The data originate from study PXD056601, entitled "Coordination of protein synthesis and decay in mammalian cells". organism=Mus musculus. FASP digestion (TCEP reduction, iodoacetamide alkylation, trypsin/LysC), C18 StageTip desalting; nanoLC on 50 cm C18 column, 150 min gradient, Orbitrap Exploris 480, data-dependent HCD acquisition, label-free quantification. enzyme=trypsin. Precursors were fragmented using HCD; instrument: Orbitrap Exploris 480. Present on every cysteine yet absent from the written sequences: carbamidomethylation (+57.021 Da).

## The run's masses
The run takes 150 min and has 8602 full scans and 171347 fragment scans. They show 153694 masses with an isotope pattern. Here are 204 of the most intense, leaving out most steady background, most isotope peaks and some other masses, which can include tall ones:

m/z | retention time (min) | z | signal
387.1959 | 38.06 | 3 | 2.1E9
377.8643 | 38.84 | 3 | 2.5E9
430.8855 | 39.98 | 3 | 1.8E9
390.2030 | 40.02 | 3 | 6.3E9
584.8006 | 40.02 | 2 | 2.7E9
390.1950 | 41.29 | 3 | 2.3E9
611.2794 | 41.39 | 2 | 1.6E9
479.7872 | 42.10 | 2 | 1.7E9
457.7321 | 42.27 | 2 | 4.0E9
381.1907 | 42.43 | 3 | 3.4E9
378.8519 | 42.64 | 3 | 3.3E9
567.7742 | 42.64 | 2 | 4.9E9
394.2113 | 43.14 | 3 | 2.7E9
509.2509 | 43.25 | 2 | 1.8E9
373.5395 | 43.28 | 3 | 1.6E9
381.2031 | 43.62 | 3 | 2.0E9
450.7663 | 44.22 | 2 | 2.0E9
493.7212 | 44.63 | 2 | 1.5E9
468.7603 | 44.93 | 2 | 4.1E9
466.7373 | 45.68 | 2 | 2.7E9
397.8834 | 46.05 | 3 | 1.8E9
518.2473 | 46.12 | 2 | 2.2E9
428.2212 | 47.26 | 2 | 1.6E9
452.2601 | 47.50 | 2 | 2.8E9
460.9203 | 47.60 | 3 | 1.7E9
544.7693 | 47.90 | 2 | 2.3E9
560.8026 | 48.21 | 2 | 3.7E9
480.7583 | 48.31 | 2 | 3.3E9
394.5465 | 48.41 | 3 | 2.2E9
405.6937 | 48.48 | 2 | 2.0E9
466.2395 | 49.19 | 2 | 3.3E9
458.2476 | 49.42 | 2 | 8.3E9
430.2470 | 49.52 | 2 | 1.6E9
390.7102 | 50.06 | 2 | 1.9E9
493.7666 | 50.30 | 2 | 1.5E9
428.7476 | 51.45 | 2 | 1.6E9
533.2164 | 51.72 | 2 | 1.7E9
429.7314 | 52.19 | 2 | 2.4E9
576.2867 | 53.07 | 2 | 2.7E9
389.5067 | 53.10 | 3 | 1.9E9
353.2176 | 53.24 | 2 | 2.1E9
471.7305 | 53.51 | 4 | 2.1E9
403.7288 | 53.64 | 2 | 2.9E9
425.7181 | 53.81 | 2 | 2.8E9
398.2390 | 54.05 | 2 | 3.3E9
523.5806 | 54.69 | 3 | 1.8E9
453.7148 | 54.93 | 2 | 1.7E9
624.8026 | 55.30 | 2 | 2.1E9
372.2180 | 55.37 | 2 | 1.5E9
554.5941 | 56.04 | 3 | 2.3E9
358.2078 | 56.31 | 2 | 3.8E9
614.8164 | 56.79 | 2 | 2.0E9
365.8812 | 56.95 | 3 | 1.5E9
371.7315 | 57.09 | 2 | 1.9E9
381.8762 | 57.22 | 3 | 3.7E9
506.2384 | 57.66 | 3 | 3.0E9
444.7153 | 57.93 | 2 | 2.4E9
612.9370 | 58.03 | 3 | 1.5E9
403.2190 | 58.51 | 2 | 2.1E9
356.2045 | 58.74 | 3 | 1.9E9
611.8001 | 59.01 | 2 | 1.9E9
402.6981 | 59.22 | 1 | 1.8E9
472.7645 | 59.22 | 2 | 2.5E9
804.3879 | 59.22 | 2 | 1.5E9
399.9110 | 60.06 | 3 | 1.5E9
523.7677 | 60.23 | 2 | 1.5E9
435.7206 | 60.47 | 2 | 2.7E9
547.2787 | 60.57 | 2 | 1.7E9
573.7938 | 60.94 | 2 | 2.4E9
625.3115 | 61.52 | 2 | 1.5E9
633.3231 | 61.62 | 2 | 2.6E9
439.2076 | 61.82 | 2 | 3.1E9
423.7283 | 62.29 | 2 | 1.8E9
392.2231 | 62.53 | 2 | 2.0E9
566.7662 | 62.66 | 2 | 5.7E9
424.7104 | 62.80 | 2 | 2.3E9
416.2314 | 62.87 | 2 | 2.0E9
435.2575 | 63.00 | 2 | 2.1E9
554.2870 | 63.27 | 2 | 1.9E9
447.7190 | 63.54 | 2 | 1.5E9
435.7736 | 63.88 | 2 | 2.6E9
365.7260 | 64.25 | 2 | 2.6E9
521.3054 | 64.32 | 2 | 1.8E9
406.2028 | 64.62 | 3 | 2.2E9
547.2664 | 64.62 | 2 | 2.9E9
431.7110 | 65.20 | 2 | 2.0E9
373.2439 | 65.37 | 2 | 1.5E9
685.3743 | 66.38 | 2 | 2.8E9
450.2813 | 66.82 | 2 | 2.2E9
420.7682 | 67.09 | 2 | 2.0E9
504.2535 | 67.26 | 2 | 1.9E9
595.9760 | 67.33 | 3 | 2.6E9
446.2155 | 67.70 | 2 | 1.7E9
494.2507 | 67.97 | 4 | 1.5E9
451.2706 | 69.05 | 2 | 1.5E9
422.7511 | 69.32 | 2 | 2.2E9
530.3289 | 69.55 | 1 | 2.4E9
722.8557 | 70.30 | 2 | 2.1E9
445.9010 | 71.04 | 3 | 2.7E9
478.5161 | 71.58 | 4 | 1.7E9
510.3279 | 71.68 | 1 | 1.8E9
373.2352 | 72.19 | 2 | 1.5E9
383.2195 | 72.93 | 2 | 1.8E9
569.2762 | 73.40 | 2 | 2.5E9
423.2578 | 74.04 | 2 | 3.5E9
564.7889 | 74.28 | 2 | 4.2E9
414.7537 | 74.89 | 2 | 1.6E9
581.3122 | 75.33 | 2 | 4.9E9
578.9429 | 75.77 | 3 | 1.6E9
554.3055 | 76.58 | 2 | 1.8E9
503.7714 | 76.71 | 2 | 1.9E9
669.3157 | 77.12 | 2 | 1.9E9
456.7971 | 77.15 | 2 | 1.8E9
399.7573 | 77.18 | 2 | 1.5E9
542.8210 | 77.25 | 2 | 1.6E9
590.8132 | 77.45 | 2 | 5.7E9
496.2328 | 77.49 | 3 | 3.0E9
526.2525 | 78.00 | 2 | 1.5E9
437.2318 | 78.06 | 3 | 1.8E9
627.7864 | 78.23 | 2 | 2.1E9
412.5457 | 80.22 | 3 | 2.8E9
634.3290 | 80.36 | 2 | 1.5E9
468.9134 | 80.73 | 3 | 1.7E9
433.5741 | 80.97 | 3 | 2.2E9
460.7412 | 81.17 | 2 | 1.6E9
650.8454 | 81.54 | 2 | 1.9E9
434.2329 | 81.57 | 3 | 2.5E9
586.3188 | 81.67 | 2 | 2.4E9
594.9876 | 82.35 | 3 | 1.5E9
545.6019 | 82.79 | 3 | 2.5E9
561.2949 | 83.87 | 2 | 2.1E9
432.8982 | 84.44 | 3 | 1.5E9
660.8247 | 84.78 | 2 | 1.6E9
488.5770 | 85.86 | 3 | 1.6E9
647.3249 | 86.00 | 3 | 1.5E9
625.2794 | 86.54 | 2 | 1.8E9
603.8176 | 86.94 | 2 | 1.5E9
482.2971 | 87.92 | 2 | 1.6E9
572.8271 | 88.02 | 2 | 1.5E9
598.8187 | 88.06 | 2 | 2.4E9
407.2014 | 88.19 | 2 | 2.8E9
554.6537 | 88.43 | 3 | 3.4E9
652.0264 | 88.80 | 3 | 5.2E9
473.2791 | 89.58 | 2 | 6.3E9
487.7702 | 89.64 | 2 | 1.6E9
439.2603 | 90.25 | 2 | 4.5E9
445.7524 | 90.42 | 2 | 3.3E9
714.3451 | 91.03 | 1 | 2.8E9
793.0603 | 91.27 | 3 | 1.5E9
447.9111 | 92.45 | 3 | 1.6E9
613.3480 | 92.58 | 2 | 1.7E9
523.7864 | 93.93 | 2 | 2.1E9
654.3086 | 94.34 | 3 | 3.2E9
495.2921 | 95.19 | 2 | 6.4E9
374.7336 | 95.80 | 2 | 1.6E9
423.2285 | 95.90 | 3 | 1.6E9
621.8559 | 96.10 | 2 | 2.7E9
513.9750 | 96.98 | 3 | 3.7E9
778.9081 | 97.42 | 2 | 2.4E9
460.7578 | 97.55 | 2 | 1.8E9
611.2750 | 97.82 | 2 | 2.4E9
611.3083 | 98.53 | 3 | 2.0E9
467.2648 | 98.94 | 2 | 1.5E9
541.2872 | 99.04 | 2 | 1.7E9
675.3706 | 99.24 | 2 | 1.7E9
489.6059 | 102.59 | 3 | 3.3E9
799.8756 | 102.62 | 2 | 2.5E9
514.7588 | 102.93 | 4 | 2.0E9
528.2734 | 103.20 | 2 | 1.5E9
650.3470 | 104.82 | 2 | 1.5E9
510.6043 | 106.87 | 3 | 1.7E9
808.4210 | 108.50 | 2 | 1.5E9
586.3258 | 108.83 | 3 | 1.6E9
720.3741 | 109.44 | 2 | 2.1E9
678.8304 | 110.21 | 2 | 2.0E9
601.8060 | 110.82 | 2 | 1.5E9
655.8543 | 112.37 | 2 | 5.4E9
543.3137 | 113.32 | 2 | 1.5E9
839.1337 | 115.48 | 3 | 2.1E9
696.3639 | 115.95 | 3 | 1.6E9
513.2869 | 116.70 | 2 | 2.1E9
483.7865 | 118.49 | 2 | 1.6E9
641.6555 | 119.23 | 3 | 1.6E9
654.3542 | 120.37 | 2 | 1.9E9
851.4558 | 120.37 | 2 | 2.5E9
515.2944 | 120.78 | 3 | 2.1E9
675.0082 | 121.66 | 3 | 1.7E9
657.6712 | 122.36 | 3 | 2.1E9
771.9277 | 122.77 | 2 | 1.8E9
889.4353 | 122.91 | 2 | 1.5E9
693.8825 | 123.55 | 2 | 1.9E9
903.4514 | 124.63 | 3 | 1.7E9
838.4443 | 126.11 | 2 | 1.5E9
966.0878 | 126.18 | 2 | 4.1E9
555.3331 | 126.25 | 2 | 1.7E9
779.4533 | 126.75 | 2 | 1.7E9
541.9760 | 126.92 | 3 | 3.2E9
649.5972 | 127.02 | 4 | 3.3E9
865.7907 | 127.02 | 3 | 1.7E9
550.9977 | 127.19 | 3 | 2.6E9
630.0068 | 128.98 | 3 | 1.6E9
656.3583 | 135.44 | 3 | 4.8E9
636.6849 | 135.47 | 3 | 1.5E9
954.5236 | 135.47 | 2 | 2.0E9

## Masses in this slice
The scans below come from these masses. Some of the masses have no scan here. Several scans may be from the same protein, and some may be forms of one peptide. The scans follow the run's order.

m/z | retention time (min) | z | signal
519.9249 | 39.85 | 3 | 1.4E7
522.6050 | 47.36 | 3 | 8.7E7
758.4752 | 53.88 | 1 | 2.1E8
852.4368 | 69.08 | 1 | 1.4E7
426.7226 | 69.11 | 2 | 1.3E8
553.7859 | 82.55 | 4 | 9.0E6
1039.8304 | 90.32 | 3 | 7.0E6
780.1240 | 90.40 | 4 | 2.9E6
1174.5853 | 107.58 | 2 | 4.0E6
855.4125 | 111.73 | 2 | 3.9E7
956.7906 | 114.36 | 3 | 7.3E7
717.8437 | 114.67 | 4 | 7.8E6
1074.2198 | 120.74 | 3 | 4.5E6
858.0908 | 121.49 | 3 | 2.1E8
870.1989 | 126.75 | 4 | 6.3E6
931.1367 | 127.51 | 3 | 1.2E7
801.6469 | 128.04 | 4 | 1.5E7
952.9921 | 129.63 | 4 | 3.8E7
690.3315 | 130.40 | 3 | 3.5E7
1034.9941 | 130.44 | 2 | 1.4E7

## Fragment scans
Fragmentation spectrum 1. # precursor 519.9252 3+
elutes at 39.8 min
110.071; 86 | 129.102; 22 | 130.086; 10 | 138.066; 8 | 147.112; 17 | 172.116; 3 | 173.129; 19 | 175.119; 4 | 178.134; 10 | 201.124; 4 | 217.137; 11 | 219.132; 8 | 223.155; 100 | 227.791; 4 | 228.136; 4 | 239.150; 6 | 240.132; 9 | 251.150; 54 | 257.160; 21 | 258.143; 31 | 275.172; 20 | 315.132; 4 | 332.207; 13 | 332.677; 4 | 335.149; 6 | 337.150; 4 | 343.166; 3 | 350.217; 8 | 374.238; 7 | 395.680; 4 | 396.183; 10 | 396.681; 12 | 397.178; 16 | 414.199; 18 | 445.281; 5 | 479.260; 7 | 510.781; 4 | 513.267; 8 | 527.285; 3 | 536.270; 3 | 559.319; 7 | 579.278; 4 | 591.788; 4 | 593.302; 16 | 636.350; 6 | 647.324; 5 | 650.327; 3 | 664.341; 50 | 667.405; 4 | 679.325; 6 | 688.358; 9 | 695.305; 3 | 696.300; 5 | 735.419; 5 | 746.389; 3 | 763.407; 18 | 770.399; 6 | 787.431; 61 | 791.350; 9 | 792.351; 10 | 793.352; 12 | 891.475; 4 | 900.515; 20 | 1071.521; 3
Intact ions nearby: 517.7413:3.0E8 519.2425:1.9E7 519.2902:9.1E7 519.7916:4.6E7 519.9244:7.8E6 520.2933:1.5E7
Peptide matches: no confident match

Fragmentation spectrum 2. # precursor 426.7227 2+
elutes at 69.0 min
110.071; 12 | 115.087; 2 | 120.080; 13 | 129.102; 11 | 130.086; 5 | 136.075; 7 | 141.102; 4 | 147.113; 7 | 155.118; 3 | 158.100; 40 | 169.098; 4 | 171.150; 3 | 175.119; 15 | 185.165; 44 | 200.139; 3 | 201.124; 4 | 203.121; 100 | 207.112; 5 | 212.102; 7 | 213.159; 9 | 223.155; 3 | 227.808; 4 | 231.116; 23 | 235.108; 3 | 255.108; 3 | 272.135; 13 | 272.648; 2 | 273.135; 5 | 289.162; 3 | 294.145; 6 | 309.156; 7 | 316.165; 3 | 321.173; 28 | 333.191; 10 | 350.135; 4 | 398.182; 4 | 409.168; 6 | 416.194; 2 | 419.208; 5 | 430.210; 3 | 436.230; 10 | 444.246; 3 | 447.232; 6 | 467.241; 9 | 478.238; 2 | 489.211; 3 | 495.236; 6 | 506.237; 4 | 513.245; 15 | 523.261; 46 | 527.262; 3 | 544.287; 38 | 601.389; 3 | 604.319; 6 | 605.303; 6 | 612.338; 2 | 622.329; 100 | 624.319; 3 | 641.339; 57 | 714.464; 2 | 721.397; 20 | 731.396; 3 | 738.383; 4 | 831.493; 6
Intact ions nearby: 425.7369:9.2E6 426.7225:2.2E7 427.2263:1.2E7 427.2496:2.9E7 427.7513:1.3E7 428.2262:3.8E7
Peptide matches:
- MVVSFNR: 0.99
Source protein: Ras GTPase-activating-like protein IQGAP1 (Iqgap1, Q9JKF1) (or a close relative)
Explained peaks: y(1) (175.119), y(2) (289.162), y(3) (436.230), y(4) (523.261), y(5) (622.329), y(6) (721.397), b(2) (231.116), y(2)-NH3 (272.135), y(3)-NH3 (419.208), y(4)-NH3 (506.237), y(5)-H2O (604.319), y(5)-NH3 (605.303), a(2) (203.121), internal SF-CO (207.112), internal SF (235.108), immonium F (120.080)

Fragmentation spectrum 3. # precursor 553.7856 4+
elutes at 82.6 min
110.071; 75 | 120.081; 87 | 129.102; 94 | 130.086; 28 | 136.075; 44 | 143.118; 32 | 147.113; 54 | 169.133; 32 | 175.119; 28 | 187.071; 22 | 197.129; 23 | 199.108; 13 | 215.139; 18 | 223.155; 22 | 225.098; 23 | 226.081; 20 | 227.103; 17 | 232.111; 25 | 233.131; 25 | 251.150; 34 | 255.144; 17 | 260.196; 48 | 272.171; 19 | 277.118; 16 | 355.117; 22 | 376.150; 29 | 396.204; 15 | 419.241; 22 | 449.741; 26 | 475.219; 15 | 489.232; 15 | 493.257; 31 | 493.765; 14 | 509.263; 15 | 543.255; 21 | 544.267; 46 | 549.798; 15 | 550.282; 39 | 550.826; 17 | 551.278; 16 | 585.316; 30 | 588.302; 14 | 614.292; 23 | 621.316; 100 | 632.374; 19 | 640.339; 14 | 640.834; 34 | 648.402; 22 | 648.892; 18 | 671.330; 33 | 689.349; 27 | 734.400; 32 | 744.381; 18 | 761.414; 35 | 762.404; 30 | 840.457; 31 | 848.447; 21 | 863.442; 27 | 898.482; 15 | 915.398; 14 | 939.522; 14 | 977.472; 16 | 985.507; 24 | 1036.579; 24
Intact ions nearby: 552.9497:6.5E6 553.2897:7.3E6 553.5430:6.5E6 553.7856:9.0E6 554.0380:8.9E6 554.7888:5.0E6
Peptide matches:
- LPYDVTPEQALSHEEVKTR: 0.99
Source protein: Ras GTPase-activating-like protein IQGAP1 (Iqgap1, Q9JKF1)
Explained peaks: y(1) (175.119), y(5) (632.374), y(6) (761.414), y(7) (898.482), y(7)^2 (449.741), y(8) (985.507), y(8)^2 (493.257), y(9)^2 (549.798), y(10)^2 (585.316), b(4) (489.232), b(5) (588.302), b(6) (689.349), y(6)-NH3 (744.381), y(11)-H2O^2 (640.339), y(11)-NH3^2 (640.834), internal PYD (376.150), internal PYDV (475.219), immonium H (110.071), immonium Y (136.075)

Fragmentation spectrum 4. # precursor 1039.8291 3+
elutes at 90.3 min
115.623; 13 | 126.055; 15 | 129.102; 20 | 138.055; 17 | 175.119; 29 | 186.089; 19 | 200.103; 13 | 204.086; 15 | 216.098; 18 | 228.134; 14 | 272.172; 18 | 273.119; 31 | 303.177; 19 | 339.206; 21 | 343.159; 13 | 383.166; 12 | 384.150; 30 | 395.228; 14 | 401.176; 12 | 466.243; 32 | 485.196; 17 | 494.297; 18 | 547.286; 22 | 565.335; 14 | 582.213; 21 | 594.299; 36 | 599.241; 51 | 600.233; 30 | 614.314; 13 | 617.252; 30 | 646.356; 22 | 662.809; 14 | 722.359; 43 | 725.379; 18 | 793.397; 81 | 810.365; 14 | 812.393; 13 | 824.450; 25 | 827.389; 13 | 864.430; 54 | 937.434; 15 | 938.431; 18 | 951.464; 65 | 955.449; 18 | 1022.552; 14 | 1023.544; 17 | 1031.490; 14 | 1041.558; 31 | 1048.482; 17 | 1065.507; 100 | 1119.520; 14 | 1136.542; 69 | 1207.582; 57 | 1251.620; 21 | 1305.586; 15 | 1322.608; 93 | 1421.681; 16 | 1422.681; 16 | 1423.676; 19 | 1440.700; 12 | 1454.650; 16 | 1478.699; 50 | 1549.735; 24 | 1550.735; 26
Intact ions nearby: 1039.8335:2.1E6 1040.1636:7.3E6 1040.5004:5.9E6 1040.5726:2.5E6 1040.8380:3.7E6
Peptide matches:
- QSGQTDPLQKEEVQAGVDAANSAAQQYQR: 0.99
Source protein: Ras GTPase-activating-like protein IQGAP1 (Iqgap1, Q9JKF1)
Explained peaks: y(1) (175.119), y(2) (303.177), y(3) (466.243), y(4) (594.299), y(5) (722.359), y(6) (793.397), y(7) (864.430), y(8) (951.464), y(9) (1065.507), y(10) (1136.542), y(11) (1207.582), y(12) (1322.608), y(13) (1421.681), y(14) (1478.699), y(15) (1549.735), b(2) (216.098), b(3) (273.119), b(4) (401.176), b(6) (617.252), b(8) (827.389), b(9) (955.449), b(13) (1440.700), y(9)-NH3 (1048.482), y(10)-NH3 (1119.520), y(12)-NH3 (1305.586), b(4)-H2O (383.166), b(4)-NH3 (384.150), b(5)-NH3 (485.196), b(6)-H2O (599.241), b(8)-NH3 (810.365), b(9)-H2O (937.434), b(12)-NH3^2 (662.809), b(13)-H2O (1422.681), b(13)-NH3 (1423.676), b(14)-H2O (1550.735), internal GQ (186.089), internal QA (200.103), internal VQ (228.134), internal AGVD (343.159), internal PLQKEE (725.379)

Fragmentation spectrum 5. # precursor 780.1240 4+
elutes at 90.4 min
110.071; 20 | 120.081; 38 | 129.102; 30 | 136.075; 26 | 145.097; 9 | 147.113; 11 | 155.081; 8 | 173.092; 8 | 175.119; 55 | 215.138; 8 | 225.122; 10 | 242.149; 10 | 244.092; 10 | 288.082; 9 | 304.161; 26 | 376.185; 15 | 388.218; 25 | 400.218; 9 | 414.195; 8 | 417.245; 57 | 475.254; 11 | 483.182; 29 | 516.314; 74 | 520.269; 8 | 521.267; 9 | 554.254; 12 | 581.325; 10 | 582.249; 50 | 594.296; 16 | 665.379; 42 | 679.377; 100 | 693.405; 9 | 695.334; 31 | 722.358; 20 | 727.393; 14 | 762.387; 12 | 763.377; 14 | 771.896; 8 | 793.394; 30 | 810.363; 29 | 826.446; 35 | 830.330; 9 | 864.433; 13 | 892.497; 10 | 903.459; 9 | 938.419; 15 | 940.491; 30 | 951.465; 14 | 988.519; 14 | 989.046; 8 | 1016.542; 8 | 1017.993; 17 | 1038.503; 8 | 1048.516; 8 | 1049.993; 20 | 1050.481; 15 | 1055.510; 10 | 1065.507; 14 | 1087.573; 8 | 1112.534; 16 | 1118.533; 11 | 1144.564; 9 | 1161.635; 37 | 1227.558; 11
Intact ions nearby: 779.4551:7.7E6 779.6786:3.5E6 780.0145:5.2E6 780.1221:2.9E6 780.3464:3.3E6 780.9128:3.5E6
The same neutral mass as scan 4, in a different charge state and at about the same time. Recurring here: scan 4's y(1), y(4), y(5), y(6), y(7), y(8) and y(9).
Peptide matches:
- QSGQTDPLQKEEVQAGVDAANSAAQQYQR: 0.90
Source protein: Ras GTPase-activating-like protein IQGAP1 (Iqgap1, Q9JKF1)
Explained peaks: y(1) (175.119), y(4) (594.296), y(5) (722.358), y(6) (793.394), y(7) (864.433), y(8) (951.465), y(9) (1065.507), y(10)-H2O (1118.533), b(8)-NH3 (810.363), b(9)-NH3 (938.419), immonium Y (136.075)
Looks chimeric with: TDEHVIDQGDDGDNFYVIER (3+), giving y(2) (304.161), y(3) (417.245), b(4) (483.182), y(4) (516.314), b(5) (582.249), y(5) (679.377), b(6) (695.334), y(6) (826.446), y(7) (940.491), y(8) (1055.510), y(9) (1112.534), y(10) (1227.558)

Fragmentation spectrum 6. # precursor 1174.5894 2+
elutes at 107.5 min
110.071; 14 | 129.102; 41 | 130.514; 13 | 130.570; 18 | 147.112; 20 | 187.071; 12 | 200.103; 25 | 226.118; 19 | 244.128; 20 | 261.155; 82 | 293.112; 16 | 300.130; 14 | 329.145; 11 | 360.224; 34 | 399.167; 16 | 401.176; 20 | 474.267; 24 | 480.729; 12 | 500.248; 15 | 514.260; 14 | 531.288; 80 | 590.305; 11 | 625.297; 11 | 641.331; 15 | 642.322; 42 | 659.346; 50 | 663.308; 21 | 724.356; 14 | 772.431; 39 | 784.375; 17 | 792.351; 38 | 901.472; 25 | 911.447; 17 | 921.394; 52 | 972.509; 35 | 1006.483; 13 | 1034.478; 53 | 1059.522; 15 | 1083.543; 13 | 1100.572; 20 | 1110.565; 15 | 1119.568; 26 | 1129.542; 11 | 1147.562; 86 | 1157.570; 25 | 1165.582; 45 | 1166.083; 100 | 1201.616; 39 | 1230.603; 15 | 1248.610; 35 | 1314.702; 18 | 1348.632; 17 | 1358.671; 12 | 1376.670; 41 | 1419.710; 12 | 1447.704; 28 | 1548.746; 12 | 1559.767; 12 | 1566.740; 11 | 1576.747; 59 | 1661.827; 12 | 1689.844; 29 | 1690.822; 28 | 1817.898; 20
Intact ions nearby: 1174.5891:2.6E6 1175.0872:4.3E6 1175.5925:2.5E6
Peptide matches:
- ERDVYEELLTQAEIQGNVNK: 0.99
Source protein: Ras GTPase-activating-like protein IQGAP1 (Iqgap1, Q9JKF1)
Explained peaks: y(1) (147.112), y(2) (261.155), y(3) (360.224), y(4) (474.267), y(5) (531.288), y(6) (659.346), y(7) (772.431), y(8) (901.472), y(9) (972.509), y(10) (1100.572), y(11) (1201.616), y(12) (1314.702), b(3) (401.176), b(4) (500.248), b(5) (663.308), b(6) (792.351), b(7) (921.394), b(8) (1034.478), b(9) (1147.562), b(10) (1248.610), b(11) (1376.670), b(12) (1447.704), b(12)^2 (724.356), b(13) (1576.747), b(14) (1689.844), b(15) (1817.898), y(1)-H2O (129.102), y(2)-NH3 (244.128), y(5)-NH3 (514.260), y(6)-NH3 (642.322), y(10)-NH3 (1083.543), b(9)-H2O (1129.542), b(10)-H2O (1230.603), a(8) (1006.483), a(9) (1119.568), a(12) (1419.710), a(13) (1548.746), a(14) (1661.827), p-H2O^2 (1165.582), p-NH3^2 (1166.083), internal QA (200.103), internal YE (293.112), internal QGN (300.130), internal QAE (329.145)

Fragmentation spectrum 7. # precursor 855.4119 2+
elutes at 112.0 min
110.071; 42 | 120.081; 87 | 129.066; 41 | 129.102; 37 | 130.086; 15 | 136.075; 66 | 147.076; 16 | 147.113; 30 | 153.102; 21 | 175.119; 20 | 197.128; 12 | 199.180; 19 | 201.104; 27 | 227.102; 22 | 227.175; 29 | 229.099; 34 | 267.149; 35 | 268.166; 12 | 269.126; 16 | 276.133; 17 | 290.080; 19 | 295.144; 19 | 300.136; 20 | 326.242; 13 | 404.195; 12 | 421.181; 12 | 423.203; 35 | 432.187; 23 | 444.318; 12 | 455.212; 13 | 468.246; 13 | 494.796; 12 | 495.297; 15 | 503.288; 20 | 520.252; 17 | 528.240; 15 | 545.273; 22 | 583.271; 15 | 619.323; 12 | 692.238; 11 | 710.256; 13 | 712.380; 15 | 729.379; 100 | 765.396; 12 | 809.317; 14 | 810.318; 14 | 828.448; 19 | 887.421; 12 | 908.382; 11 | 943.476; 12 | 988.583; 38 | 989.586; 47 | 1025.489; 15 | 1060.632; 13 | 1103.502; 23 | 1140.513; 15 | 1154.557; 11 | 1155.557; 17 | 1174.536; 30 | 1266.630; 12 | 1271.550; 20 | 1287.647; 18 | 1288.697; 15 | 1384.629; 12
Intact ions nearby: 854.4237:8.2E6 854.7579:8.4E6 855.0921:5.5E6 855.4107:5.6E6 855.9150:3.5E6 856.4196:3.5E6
Peptide matches:
- FFQLACDVPELQDK: 0.99
Source protein: a variant or close relative of Ras GTPase-activating-like protein IQGAP1 (Iqgap1, Q9JKF1)
Explained peaks: y(1) (147.113), y(4) (503.288), y(6) (729.379), y(7) (828.448), y(8) (943.476), y(9) (1103.502), y(10) (1174.536), b(2) (295.144), b(3) (423.203), y(1)-H2O (129.102), y(1)-NH3 (130.086), a(2) (267.149), internal PELQ (468.246), internal PELQD (583.271), immonium F (120.081)

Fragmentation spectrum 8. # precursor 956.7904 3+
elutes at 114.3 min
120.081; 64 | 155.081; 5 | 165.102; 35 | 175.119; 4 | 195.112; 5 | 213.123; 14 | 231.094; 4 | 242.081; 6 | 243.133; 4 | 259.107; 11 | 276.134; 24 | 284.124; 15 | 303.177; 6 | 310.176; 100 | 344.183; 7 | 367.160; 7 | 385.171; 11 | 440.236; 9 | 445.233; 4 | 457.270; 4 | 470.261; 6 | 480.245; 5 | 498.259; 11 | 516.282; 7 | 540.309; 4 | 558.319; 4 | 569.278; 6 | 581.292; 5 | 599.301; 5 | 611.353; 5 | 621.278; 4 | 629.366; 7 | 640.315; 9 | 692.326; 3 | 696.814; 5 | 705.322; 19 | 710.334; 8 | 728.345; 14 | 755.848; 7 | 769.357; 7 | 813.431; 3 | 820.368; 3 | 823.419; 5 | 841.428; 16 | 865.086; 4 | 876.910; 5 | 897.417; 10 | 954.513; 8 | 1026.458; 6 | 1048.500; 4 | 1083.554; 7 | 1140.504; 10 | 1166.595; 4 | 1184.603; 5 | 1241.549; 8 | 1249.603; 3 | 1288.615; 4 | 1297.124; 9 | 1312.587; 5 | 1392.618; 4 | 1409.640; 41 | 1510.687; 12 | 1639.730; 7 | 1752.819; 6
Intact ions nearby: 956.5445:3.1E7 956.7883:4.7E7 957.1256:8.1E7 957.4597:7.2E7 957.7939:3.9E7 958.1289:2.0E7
Peptide matches:
- FQPGETLTEILETPATNEQEAEHQR: 0.99
Source protein: Ras GTPase-activating-like protein IQGAP1 (Iqgap1, Q9JKF1)
Explained peaks: y(1) (175.119), y(2) (303.177), y(3) (440.236), y(4) (569.278), y(5) (640.315), y(6) (769.357), y(7) (897.417), y(8) (1026.458), y(9) (1140.504), y(10) (1241.549), y(10)^2 (621.278), y(11) (1312.587), y(12) (1409.640), y(12)^2 (705.322), y(13) (1510.687), y(13)^2 (755.848), y(14) (1639.730), y(14)^2 (820.368), y(15) (1752.819), y(15)^2 (876.910), y(18)^2 (1048.500), y(23)^2 (1297.124), y(23)^3 (865.086), b(2) (276.134), y(12)-NH3 (1392.618), y(12)-NH3^2 (696.814), y(23)-NH3^2 (1288.615), b(2)-NH3 (259.107), internal PG (155.081), internal EI (243.133), internal PGE (284.124), internal ETL (344.183), internal PGET (385.171), internal PGETLT (599.301), immonium F (120.081)

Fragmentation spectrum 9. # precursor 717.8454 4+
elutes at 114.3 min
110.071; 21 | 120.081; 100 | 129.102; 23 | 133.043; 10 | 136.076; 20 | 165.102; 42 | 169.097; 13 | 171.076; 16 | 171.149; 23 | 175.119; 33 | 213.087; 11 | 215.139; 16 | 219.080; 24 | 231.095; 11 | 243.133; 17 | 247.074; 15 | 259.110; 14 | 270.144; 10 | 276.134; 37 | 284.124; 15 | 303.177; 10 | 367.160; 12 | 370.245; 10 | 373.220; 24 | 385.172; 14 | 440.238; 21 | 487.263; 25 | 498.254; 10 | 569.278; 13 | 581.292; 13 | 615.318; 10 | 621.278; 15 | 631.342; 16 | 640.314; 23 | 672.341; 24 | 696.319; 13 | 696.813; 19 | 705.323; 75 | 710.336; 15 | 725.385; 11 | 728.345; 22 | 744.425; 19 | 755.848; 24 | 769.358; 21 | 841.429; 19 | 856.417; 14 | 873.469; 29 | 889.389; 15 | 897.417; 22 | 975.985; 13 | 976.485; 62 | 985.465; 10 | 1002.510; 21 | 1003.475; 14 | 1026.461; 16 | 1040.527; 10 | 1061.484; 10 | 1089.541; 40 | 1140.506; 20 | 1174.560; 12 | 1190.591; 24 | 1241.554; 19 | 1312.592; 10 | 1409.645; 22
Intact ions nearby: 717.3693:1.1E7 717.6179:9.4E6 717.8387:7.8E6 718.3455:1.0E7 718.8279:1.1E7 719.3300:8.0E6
The same neutral mass as scan 8, in a different charge state and at about the same time. Shared peaks include scan 8's y(8), y(9), y(10), y(10)^2, y(11), y(12), y(12)^2 and y(13)^2.
Peptide matches:
- FQPGETLTEILETPATNEQEAEHQR: 0.99
Source protein: Ras GTPase-activating-like protein IQGAP1 (Iqgap1, Q9JKF1)
Explained peaks: y(1) (175.119), y(2) (303.177), y(3) (440.238), y(4) (569.278), y(5) (640.314), y(6) (769.358), y(7) (897.417), y(8) (1026.461), y(9) (1140.506), y(10) (1241.554), y(10)^2 (621.278), y(11) (1312.592), y(12) (1409.645), y(12)^2 (705.323), y(13)^2 (755.848), b(2) (276.134), b(9) (1003.475), y(12)-H2O^2 (696.319), y(12)-NH3^2 (696.813), b(2)-NH3 (259.110), b(8)-H2O (856.417), b(9)-H2O (985.465), internal PA (169.097), internal TL (215.139), internal EI (243.133), internal TPA (270.144), internal PGE (284.124), internal PGET (385.172), internal PGETL (498.254), immonium H (110.071), immonium F (120.081)
Looks chimeric with: AKVAPEEVSEVIFGHVLTAGCGQNPTR (4+), giving b(4) (370.245), y(3) (373.220), y(4) (487.263), y(5) (615.318), y(6) (672.341), b(7) (725.385), y(8) (889.389), b(10) (1040.527), y(10) (1061.484), y(11) (1174.560)

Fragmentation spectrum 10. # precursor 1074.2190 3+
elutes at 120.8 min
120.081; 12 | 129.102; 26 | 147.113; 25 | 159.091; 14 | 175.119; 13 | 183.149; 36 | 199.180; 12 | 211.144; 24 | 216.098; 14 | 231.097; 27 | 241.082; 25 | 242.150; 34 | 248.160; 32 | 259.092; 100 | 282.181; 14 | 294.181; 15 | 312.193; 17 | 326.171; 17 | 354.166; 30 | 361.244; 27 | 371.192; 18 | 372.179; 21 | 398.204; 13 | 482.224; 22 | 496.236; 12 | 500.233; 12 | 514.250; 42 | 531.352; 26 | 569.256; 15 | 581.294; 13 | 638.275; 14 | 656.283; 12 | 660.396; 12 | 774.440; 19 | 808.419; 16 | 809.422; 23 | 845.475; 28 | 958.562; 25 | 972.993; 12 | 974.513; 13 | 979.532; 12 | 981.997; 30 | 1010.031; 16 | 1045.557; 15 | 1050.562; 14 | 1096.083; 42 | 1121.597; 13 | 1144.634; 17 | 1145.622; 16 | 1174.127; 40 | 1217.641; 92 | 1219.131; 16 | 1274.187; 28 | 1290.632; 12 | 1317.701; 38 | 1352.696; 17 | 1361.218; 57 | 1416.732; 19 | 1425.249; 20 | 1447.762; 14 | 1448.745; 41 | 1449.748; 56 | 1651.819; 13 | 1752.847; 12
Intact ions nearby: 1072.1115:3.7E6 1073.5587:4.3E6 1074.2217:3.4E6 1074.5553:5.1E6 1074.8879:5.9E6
Peptide matches:
- EEIQSSISGVTAAYNREQLWLANEGLITK: 0.99
Source protein: Ras GTPase-activating-like protein IQGAP1 (Iqgap1, Q9JKF1)
Explained peaks: y(1) (147.113), y(2) (248.160), y(3) (361.244), y(5) (531.352), y(6) (660.396), y(7) (774.440), y(8) (845.475), y(9) (958.562), y(10) (1144.634), y(16)^2 (974.513), y(17)^2 (1010.031), y(18)^2 (1045.557), y(19)^2 (1096.083), y(20)^2 (1145.622), y(21)^2 (1174.127), y(22)^2 (1217.641), y(23)^2 (1274.187), y(24)^2 (1317.701), y(25)^2 (1361.218), y(26)^2 (1425.249), b(2) (259.092), b(3) (372.179), b(4) (500.233), y(1)-H2O (129.102), y(25)-NH3^2 (1352.696), y(26)-NH3^2 (1416.732), b(2)-H2O (241.082), b(3)-H2O (354.166), b(4)-H2O (482.224), b(5)-H2O (569.256), b(6)-H2O (656.283), a(2) (231.097), internal QS (216.098), internal IQ (242.150), internal EIQ (371.192), immonium W (159.091)

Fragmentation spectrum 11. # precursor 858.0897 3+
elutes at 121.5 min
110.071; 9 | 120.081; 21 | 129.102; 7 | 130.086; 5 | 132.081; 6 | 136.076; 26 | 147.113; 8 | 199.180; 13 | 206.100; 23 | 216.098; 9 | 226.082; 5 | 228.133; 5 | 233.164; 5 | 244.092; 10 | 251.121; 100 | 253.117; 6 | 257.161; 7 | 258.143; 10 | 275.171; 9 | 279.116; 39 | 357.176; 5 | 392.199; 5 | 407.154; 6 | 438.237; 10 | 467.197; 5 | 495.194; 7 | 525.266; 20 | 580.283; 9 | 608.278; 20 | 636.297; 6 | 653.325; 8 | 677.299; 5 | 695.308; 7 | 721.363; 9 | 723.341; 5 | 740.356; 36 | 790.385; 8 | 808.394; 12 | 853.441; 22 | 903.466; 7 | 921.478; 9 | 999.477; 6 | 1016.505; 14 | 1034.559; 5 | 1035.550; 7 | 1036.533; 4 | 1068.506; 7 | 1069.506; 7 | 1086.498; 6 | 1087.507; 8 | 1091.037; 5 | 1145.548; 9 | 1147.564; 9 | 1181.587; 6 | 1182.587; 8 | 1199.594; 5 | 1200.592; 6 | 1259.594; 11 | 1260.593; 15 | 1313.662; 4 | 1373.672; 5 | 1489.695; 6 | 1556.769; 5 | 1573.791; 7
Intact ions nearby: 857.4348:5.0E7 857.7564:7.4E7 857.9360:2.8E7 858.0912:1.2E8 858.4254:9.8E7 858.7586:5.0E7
Peptide matches:
- MFLGDNAHLSIIN[Deamidated]EYLSQSYQK: 0.75
- MFLGDNAHLSIINEYLSQSYQK with an M+1 precursor: 0.10
A deamidated peptide is hard to tell from a heavier isotope of the unmodified one.
Source protein: Ras GTPase-activating-like protein IQGAP1 (Iqgap1, Q9JKF1)
Explained peaks (first sequence): y(1) (147.113), y(2) (275.171), y(3) (438.237), y(4) (525.266), y(5) (653.325), y(6) (740.356), y(7) (853.441), y(8) (1016.505), y(9) (1145.548), y(10) (1260.593), y(11) (1373.672), y(13) (1573.791), y(19)^2 (1091.037), y(20)^2 (1147.564), b(2) (279.116), b(3) (392.199), b(9) (999.477), b(10) (1086.498), b(11) (1199.594), b(14) (1556.769), y(1)-H2O (129.102), y(1)-NH3 (130.086), y(2)-H2O (257.161), y(2)-NH3 (258.143), y(5)-NH3 (636.297), y(6)-NH3 (723.341), y(15)-H2O^2 (903.466), b(10)-H2O (1068.506), b(11)-H2O (1181.587), a(2) (251.121), internal SQ (216.098), immonium H (110.071), immonium F (120.081), immonium Y (136.076), b(10)-H2O+i (1069.506), b(10)+i (1087.507), b(11)-H2O+i (1182.587), b(11)+i (1200.592)

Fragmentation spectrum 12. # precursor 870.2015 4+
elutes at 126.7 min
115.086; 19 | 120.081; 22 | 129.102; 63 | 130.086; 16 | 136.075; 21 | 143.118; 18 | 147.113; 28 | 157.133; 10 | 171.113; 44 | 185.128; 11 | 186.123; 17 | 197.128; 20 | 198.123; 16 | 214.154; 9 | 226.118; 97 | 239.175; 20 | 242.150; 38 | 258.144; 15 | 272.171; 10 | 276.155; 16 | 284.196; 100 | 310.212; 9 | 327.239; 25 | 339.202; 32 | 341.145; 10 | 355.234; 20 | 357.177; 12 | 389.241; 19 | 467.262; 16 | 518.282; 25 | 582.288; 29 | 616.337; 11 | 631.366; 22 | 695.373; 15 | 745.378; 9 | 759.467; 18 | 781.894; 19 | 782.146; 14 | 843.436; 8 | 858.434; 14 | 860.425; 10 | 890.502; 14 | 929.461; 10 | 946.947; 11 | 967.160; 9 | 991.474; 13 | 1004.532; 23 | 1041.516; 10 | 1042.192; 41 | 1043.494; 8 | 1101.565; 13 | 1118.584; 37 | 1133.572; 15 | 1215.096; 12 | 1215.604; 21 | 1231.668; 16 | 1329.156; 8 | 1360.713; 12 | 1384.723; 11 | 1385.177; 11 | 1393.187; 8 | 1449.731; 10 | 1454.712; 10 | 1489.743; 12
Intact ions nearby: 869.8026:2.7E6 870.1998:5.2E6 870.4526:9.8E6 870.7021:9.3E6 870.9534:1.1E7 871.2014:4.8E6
Peptide matches:
- LGLAPQIQDLYGKVDFTEEEINNMKIELEK: 0.99
Source protein: Ras GTPase-activating-like protein IQGAP1 (Iqgap1, Q9JKF1)
Explained peaks: y(1) (147.113), y(2) (276.155), y(3) (389.241), y(4) (518.282), y(5) (631.366), y(6) (759.467), y(7) (890.502), y(8) (1004.532), y(9) (1118.584), y(10) (1231.668), y(10)^2 (616.337), y(11) (1360.713), y(12) (1489.743), y(12)^2 (745.378), y(14)^2 (860.425), y(16)^2 (991.474), y(19)^2 (1133.572), y(20)^2 (1215.096), y(22)^2 (1329.156), y(23)^2 (1393.187), y(24)^2 (1449.731), b(2) (171.113), b(3) (284.196), b(4) (355.234), y(1)-H2O (129.102), y(1)-NH3 (130.086), y(2)-H2O (258.144), y(9)-NH3 (1101.565), a(2) (143.118), a(4) (327.239), internal LA-CO (157.133), internal LA (185.128), internal GK (186.123), internal PQ-CO (198.123), internal QI-CO (214.154), internal PQ (226.118), internal QI (242.150), internal PQI (339.202), internal IQD (357.177), internal PQIQ (467.262), internal PQIQD (582.288), internal PQIQDL (695.373), immonium F (120.081), immonium Y (136.075), y(20)^2+i (1215.604)

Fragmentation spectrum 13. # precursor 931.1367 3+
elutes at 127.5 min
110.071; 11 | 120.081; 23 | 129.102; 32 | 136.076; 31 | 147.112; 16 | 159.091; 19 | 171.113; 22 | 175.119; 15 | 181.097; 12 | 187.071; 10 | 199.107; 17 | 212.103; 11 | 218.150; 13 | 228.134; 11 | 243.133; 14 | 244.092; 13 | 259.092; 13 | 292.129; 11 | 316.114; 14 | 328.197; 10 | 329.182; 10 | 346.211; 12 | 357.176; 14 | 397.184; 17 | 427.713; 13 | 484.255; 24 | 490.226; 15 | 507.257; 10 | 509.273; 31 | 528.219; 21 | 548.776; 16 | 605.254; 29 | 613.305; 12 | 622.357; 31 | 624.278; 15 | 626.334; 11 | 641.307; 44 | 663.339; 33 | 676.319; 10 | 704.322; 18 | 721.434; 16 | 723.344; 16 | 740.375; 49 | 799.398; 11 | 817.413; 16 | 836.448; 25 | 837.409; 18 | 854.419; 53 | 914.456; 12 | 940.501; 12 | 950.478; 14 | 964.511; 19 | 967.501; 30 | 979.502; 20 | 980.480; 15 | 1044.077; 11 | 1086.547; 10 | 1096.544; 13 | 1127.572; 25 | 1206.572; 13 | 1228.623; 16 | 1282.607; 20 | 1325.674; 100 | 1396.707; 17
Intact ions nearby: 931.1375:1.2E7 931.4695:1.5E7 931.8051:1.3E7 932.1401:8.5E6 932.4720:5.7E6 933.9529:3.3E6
Peptide matches:
- NPNAMLVNLEEGLAPTYQDVLYQAK: 0.95
- PNNAMLVNLEEGLAPTYQDVLYQAK: 0.05
The peaks leave doubt about the order of one residue pair.
Source protein: Ras GTPase-activating-like protein IQGAP1 (Iqgap1, Q9JKF1)
Explained peaks (first sequence): y(1) (147.112), y(2) (218.150), y(3) (346.211), y(4) (509.273), y(5) (622.357), y(7) (836.448), y(8) (964.511), y(9) (1127.572), y(10) (1228.623), y(11) (1325.674), y(11)^2 (663.339), y(12) (1396.707), b(2) (212.103), b(4) (397.184), b(5) (528.219), b(6) (641.307), b(7) (740.375), b(8) (854.419), b(9) (967.501), b(10) (1096.544), b(12) (1282.607), y(1)-H2O (129.102), y(3)-H2O (328.197), y(3)-NH3 (329.182), b(6)-NH3 (624.278), b(7)-NH3 (723.344), b(9)-NH3 (950.478), internal GL (171.113), internal PT-H2O (181.097), internal EG (187.071), internal PT (199.107), internal NL (228.134), internal LE (243.133), internal QD (244.092), internal EE (259.092), internal YQ (292.129), internal EEG (316.114), internal NLE (357.176), internal PTYQ (490.226), internal PTYQD (605.254), internal PNAMLV (626.334), internal PTYQDV (704.322), immonium Y (136.076)

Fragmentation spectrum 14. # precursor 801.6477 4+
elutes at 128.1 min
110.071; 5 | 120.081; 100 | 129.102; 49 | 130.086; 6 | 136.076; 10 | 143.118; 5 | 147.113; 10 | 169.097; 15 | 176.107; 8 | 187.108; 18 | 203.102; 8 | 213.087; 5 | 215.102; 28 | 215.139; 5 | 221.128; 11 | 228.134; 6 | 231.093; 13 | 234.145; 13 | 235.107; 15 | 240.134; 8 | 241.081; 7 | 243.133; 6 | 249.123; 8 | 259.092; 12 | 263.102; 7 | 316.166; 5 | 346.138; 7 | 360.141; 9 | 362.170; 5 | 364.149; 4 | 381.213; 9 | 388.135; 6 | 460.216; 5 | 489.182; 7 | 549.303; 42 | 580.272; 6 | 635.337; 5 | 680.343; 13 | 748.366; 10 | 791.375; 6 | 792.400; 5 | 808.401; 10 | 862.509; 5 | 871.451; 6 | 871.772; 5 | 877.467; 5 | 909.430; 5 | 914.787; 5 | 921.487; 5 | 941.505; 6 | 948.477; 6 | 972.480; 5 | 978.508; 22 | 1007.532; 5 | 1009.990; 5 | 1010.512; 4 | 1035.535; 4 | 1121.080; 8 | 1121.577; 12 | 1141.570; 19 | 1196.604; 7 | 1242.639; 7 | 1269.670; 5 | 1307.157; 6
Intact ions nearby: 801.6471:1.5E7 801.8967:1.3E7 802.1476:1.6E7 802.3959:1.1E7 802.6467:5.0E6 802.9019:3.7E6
Peptide matches:
- VDFTEEEINNMKIELEKYGIQMPAFSK: 0.99
Source protein: Ras GTPase-activating-like protein IQGAP1 (Iqgap1, Q9JKF1)
Explained peaks: y(1) (147.113), y(2) (234.145), y(3) (381.213), y(5) (549.303), y(6) (680.343), y(7) (808.401), y(8) (921.487), y(9) (978.508), y(10) (1141.570), y(11) (1269.670), y(11)^2 (635.337), y(15)^2 (877.467), y(16)^2 (941.505), y(19)^2 (1121.080), b(2) (215.102), b(3) (362.170), y(1)-H2O (129.102), y(1)-NH3 (130.086), y(7)-NH3 (791.375), a(2) (187.108), internal PA (169.097), internal EI-CO (215.139), internal FT-CO (221.128), internal IN (228.134), internal FS (235.107), internal EE-H2O (241.081), internal EI (243.133), internal FT (249.123), internal EE (259.092), internal DF (263.102), internal PAF (316.166), internal DFT-H2O (346.138), internal TEE (360.141), internal DFT (364.149), internal EEE (388.135), internal TEEE (489.182), immonium F (120.081), immonium Y (136.076), y(19)^2+i (1121.577)

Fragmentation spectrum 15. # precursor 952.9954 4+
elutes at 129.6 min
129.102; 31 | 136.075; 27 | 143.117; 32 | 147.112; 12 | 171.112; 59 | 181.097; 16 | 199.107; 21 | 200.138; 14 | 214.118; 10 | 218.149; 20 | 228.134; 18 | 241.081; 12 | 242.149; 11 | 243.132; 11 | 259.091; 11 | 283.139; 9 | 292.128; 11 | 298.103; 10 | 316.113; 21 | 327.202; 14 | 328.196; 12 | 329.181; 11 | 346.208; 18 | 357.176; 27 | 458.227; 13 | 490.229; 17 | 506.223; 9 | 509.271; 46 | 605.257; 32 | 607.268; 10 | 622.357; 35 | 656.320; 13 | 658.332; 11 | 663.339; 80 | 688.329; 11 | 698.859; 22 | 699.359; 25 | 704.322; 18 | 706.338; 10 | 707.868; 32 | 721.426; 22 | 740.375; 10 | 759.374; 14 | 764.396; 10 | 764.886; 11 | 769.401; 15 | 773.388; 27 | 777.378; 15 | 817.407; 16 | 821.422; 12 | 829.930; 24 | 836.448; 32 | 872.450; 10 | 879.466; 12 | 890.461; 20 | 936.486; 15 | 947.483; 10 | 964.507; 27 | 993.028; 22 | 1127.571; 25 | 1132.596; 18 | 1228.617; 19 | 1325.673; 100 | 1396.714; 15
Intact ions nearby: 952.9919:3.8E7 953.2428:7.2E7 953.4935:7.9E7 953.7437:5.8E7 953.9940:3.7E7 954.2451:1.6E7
Against scan 13, the neutral mass is about 1017.56 Da heavier. Shared peaks include scan 13's y(5), y(7), y(8), y(9), y(10), y(11), y(11)^2 and y(12).
Peptide matches:
- VAADTFTALKNPNAMLVNLEEGLAPTYQDVLYQAK: 0.99
Source protein: Ras GTPase-activating-like protein IQGAP1 (Iqgap1, Q9JKF1)
Explained peaks: y(1) (147.112), y(2) (218.149), y(3) (346.208), y(4) (509.271), y(5) (622.357), y(6) (721.426), y(7) (836.448), y(8) (964.507), y(9) (1127.571), y(10) (1228.617), y(11) (1325.673), y(11)^2 (663.339), y(12) (1396.714), y(12)^2 (698.859), b(2) (171.112), b(3) (242.149), b(4) (357.176), b(5) (458.227), b(7) (706.338), b(8) (777.378), b(9) (890.461), b(11) (1132.596), b(14)^2 (707.868), b(15)^2 (773.388), b(16)^2 (829.930), b(17)^2 (879.466), b(18)^2 (936.486), b(19)^2 (993.028), y(1)-H2O (129.102), y(2)-H2O (200.138), y(3)-H2O (328.196), y(3)-NH3 (329.181), y(8)-NH3 (947.483), b(7)-H2O (688.329), b(9)-H2O (872.450), b(14)-NH3^2 (699.359), b(16)-NH3^2 (821.422), a(2) (143.117), internal PT-H2O (181.097), internal PT (199.107), internal VN (214.118), internal NL (228.134), internal EE-H2O (241.081), internal LE (243.132), internal EE (259.091), internal PNA (283.139), internal YQ (292.128), internal EEG-H2O (298.103), internal EEG (316.113), internal LVN (327.202), internal PTYQ (490.229), internal YQDV (506.223), internal PTYQD (605.257), internal PTYQDV (704.322), immonium Y (136.075)

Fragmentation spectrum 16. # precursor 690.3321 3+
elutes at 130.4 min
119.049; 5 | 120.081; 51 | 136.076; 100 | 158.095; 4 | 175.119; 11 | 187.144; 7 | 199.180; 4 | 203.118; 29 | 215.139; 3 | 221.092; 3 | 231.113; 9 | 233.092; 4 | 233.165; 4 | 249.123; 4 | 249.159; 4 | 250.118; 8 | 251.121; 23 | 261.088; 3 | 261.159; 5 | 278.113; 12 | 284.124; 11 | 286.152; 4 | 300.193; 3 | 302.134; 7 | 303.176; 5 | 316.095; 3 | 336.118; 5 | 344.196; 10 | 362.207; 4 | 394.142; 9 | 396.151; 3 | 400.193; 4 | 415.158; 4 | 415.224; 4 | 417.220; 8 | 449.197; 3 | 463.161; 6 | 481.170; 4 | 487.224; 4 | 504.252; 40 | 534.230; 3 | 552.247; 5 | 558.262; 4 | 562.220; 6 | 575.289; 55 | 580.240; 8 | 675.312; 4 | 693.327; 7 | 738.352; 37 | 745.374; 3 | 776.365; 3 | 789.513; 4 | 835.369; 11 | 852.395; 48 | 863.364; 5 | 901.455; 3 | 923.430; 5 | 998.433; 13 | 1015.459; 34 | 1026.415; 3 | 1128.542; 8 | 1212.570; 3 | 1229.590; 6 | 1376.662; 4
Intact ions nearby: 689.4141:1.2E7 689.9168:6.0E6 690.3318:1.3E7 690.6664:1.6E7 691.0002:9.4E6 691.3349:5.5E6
Peptide matches:
- FMDSVIFTLYNYASNQR: 0.99
Source protein: Ras GTPase-activating-like protein IQGAP1 (Iqgap1, Q9JKF1)
Explained peaks: y(1) (175.119), y(2) (303.176), y(3) (417.220), y(4) (504.252), y(5) (575.289), y(6) (738.352), y(7) (852.395), y(8) (1015.459), y(9) (1128.542), y(10) (1229.590), y(11) (1376.662), y(12)^2 (745.374), b(3) (394.142), b(4) (481.170), b(5) (580.240), b(6) (693.327), y(1)-NH3 (158.095), y(2)-NH3 (286.152), y(3)-NH3 (400.193), y(4)-NH3 (487.224), y(5)-NH3 (558.262), y(7)-NH3 (835.369), y(8)-NH3 (998.433), y(10)-NH3 (1212.570), b(4)-H2O (463.161), b(6)-H2O (675.312), b(8)-H2O (923.430), a(2) (251.121), a(5) (552.247), internal TL-CO (187.144), internal TL (215.139), internal FT-H2O (231.113), internal IF-CO (233.165), internal FT (249.123), internal YN-CO (250.118), internal IF (261.159), internal YN (278.113), internal DSV-H2O (284.124), internal SVI (300.193), internal DSV (302.134), internal IFT-H2O (344.196), internal IFT (362.207), immonium F (120.081), immonium Y (136.076)

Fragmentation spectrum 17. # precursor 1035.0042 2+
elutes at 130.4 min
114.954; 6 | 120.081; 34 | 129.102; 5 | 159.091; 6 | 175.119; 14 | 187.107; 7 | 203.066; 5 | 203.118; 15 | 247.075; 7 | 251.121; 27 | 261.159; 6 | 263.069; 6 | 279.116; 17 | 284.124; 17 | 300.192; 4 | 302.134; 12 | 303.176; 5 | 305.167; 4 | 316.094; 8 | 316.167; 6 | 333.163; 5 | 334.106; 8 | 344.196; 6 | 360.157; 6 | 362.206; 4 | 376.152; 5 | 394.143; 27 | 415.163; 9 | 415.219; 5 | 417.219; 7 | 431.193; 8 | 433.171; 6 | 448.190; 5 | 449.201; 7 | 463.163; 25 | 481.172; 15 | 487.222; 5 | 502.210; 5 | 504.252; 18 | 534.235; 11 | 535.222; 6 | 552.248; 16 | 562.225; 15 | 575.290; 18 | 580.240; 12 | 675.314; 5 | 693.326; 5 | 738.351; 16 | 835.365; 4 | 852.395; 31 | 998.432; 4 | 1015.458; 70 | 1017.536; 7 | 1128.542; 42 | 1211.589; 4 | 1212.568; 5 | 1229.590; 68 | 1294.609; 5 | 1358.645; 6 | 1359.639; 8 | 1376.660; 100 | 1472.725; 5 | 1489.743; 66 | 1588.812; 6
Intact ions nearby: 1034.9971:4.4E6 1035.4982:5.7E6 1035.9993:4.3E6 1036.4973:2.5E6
The same neutral mass as scan 16, at another charge and at about the same time. Shared peaks include scan 16's y(4), y(5), y(6), y(7), y(8), y(9), y(10) and y(11).
Peptide matches:
- FMDSVIFTLYNYASNQR: 0.90
Source protein: Ras GTPase-activating-like protein IQGAP1 (Iqgap1, Q9JKF1)
Explained peaks: y(1) (175.119), y(2) (303.176), y(3) (417.219), y(4) (504.252), y(5) (575.290), y(6) (738.351), y(7) (852.395), y(8) (1015.458), y(9) (1128.542), y(10) (1229.590), y(11) (1376.660), y(12) (1489.743), y(13) (1588.812), b(2) (279.116), b(3) (394.143), b(4) (481.172), b(5) (580.240), b(6) (693.326), y(4)-NH3 (487.222), y(7)-NH3 (835.365), y(8)-NH3 (998.432), y(10)-H2O (1211.589), y(10)-NH3 (1212.568), y(11)-H2O (1358.645), y(11)-NH3 (1359.639), y(12)-NH3 (1472.725), b(4)-H2O (463.163), b(6)-H2O (675.314), a(2) (251.121), a(5) (552.248), internal SV (187.107), internal DS (203.066), internal MD (247.075), internal IF (261.159), internal DSV-H2O (284.124), internal SVI (300.192), internal DSV (302.134), internal MDS-H2O (316.094), internal MDS (334.106), internal IFT-H2O (344.196), internal IFT (362.206), internal DSVI (415.219), internal MDSV (433.171), immonium F (120.081)

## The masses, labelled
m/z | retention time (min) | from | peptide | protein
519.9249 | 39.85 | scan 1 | not assigned | -
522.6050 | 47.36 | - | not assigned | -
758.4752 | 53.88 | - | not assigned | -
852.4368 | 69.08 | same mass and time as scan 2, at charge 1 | MVVSFNR | Iqgap1 (or a close relative)
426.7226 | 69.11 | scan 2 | MVVSFNR | Iqgap1 (or a close relative)
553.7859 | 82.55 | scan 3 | LPYDVTPEQALSHEEVKTR | Iqgap1
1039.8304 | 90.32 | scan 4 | QSGQTDPLQKEEVQAGVDAANSAAQQYQR | Iqgap1
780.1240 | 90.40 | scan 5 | QSGQTDPLQKEEVQAGVDAANSAAQQYQR | Iqgap1
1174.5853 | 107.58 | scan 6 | ERDVYEELLTQAEIQGNVNK | Iqgap1
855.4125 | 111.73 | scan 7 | FFQLACDVPELQDK | a variant or close relative of Iqgap1
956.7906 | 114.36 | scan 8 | FQPGETLTEILETPATNEQEAEHQR | Iqgap1
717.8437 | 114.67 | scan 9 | FQPGETLTEILETPATNEQEAEHQR | Iqgap1
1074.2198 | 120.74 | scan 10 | EEIQSSISGVTAAYNREQLWLANEGLITK | Iqgap1
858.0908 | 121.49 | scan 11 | MFLGDNAHLSIIN[Deamidated]EYLSQSYQK (uncertain) | Iqgap1
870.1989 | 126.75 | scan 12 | LGLAPQIQDLYGKVDFTEEEINNMKIELEK | Iqgap1
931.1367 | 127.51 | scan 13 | NPNAMLVNLEEGLAPTYQDVLYQAK | Iqgap1
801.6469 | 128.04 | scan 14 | VDFTEEEINNMKIELEKYGIQMPAFSK | Iqgap1
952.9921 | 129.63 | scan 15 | VAADTFTALKNPNAMLVNLEEGLAPTYQDVLYQAK | Iqgap1
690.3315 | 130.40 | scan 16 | FMDSVIFTLYNYASNQR | Iqgap1
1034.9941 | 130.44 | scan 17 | FMDSVIFTLYNYASNQR | Iqgap1

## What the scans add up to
- Scans 2, 3, 4, 5, 6, 7, 8, 9, 10, 11, 12, 13, 14, 15, 16 and 17: 13 peptides of Ras GTPase-activating-like protein IQGAP1 (Iqgap1, Q9JKF1) or of its close relatives.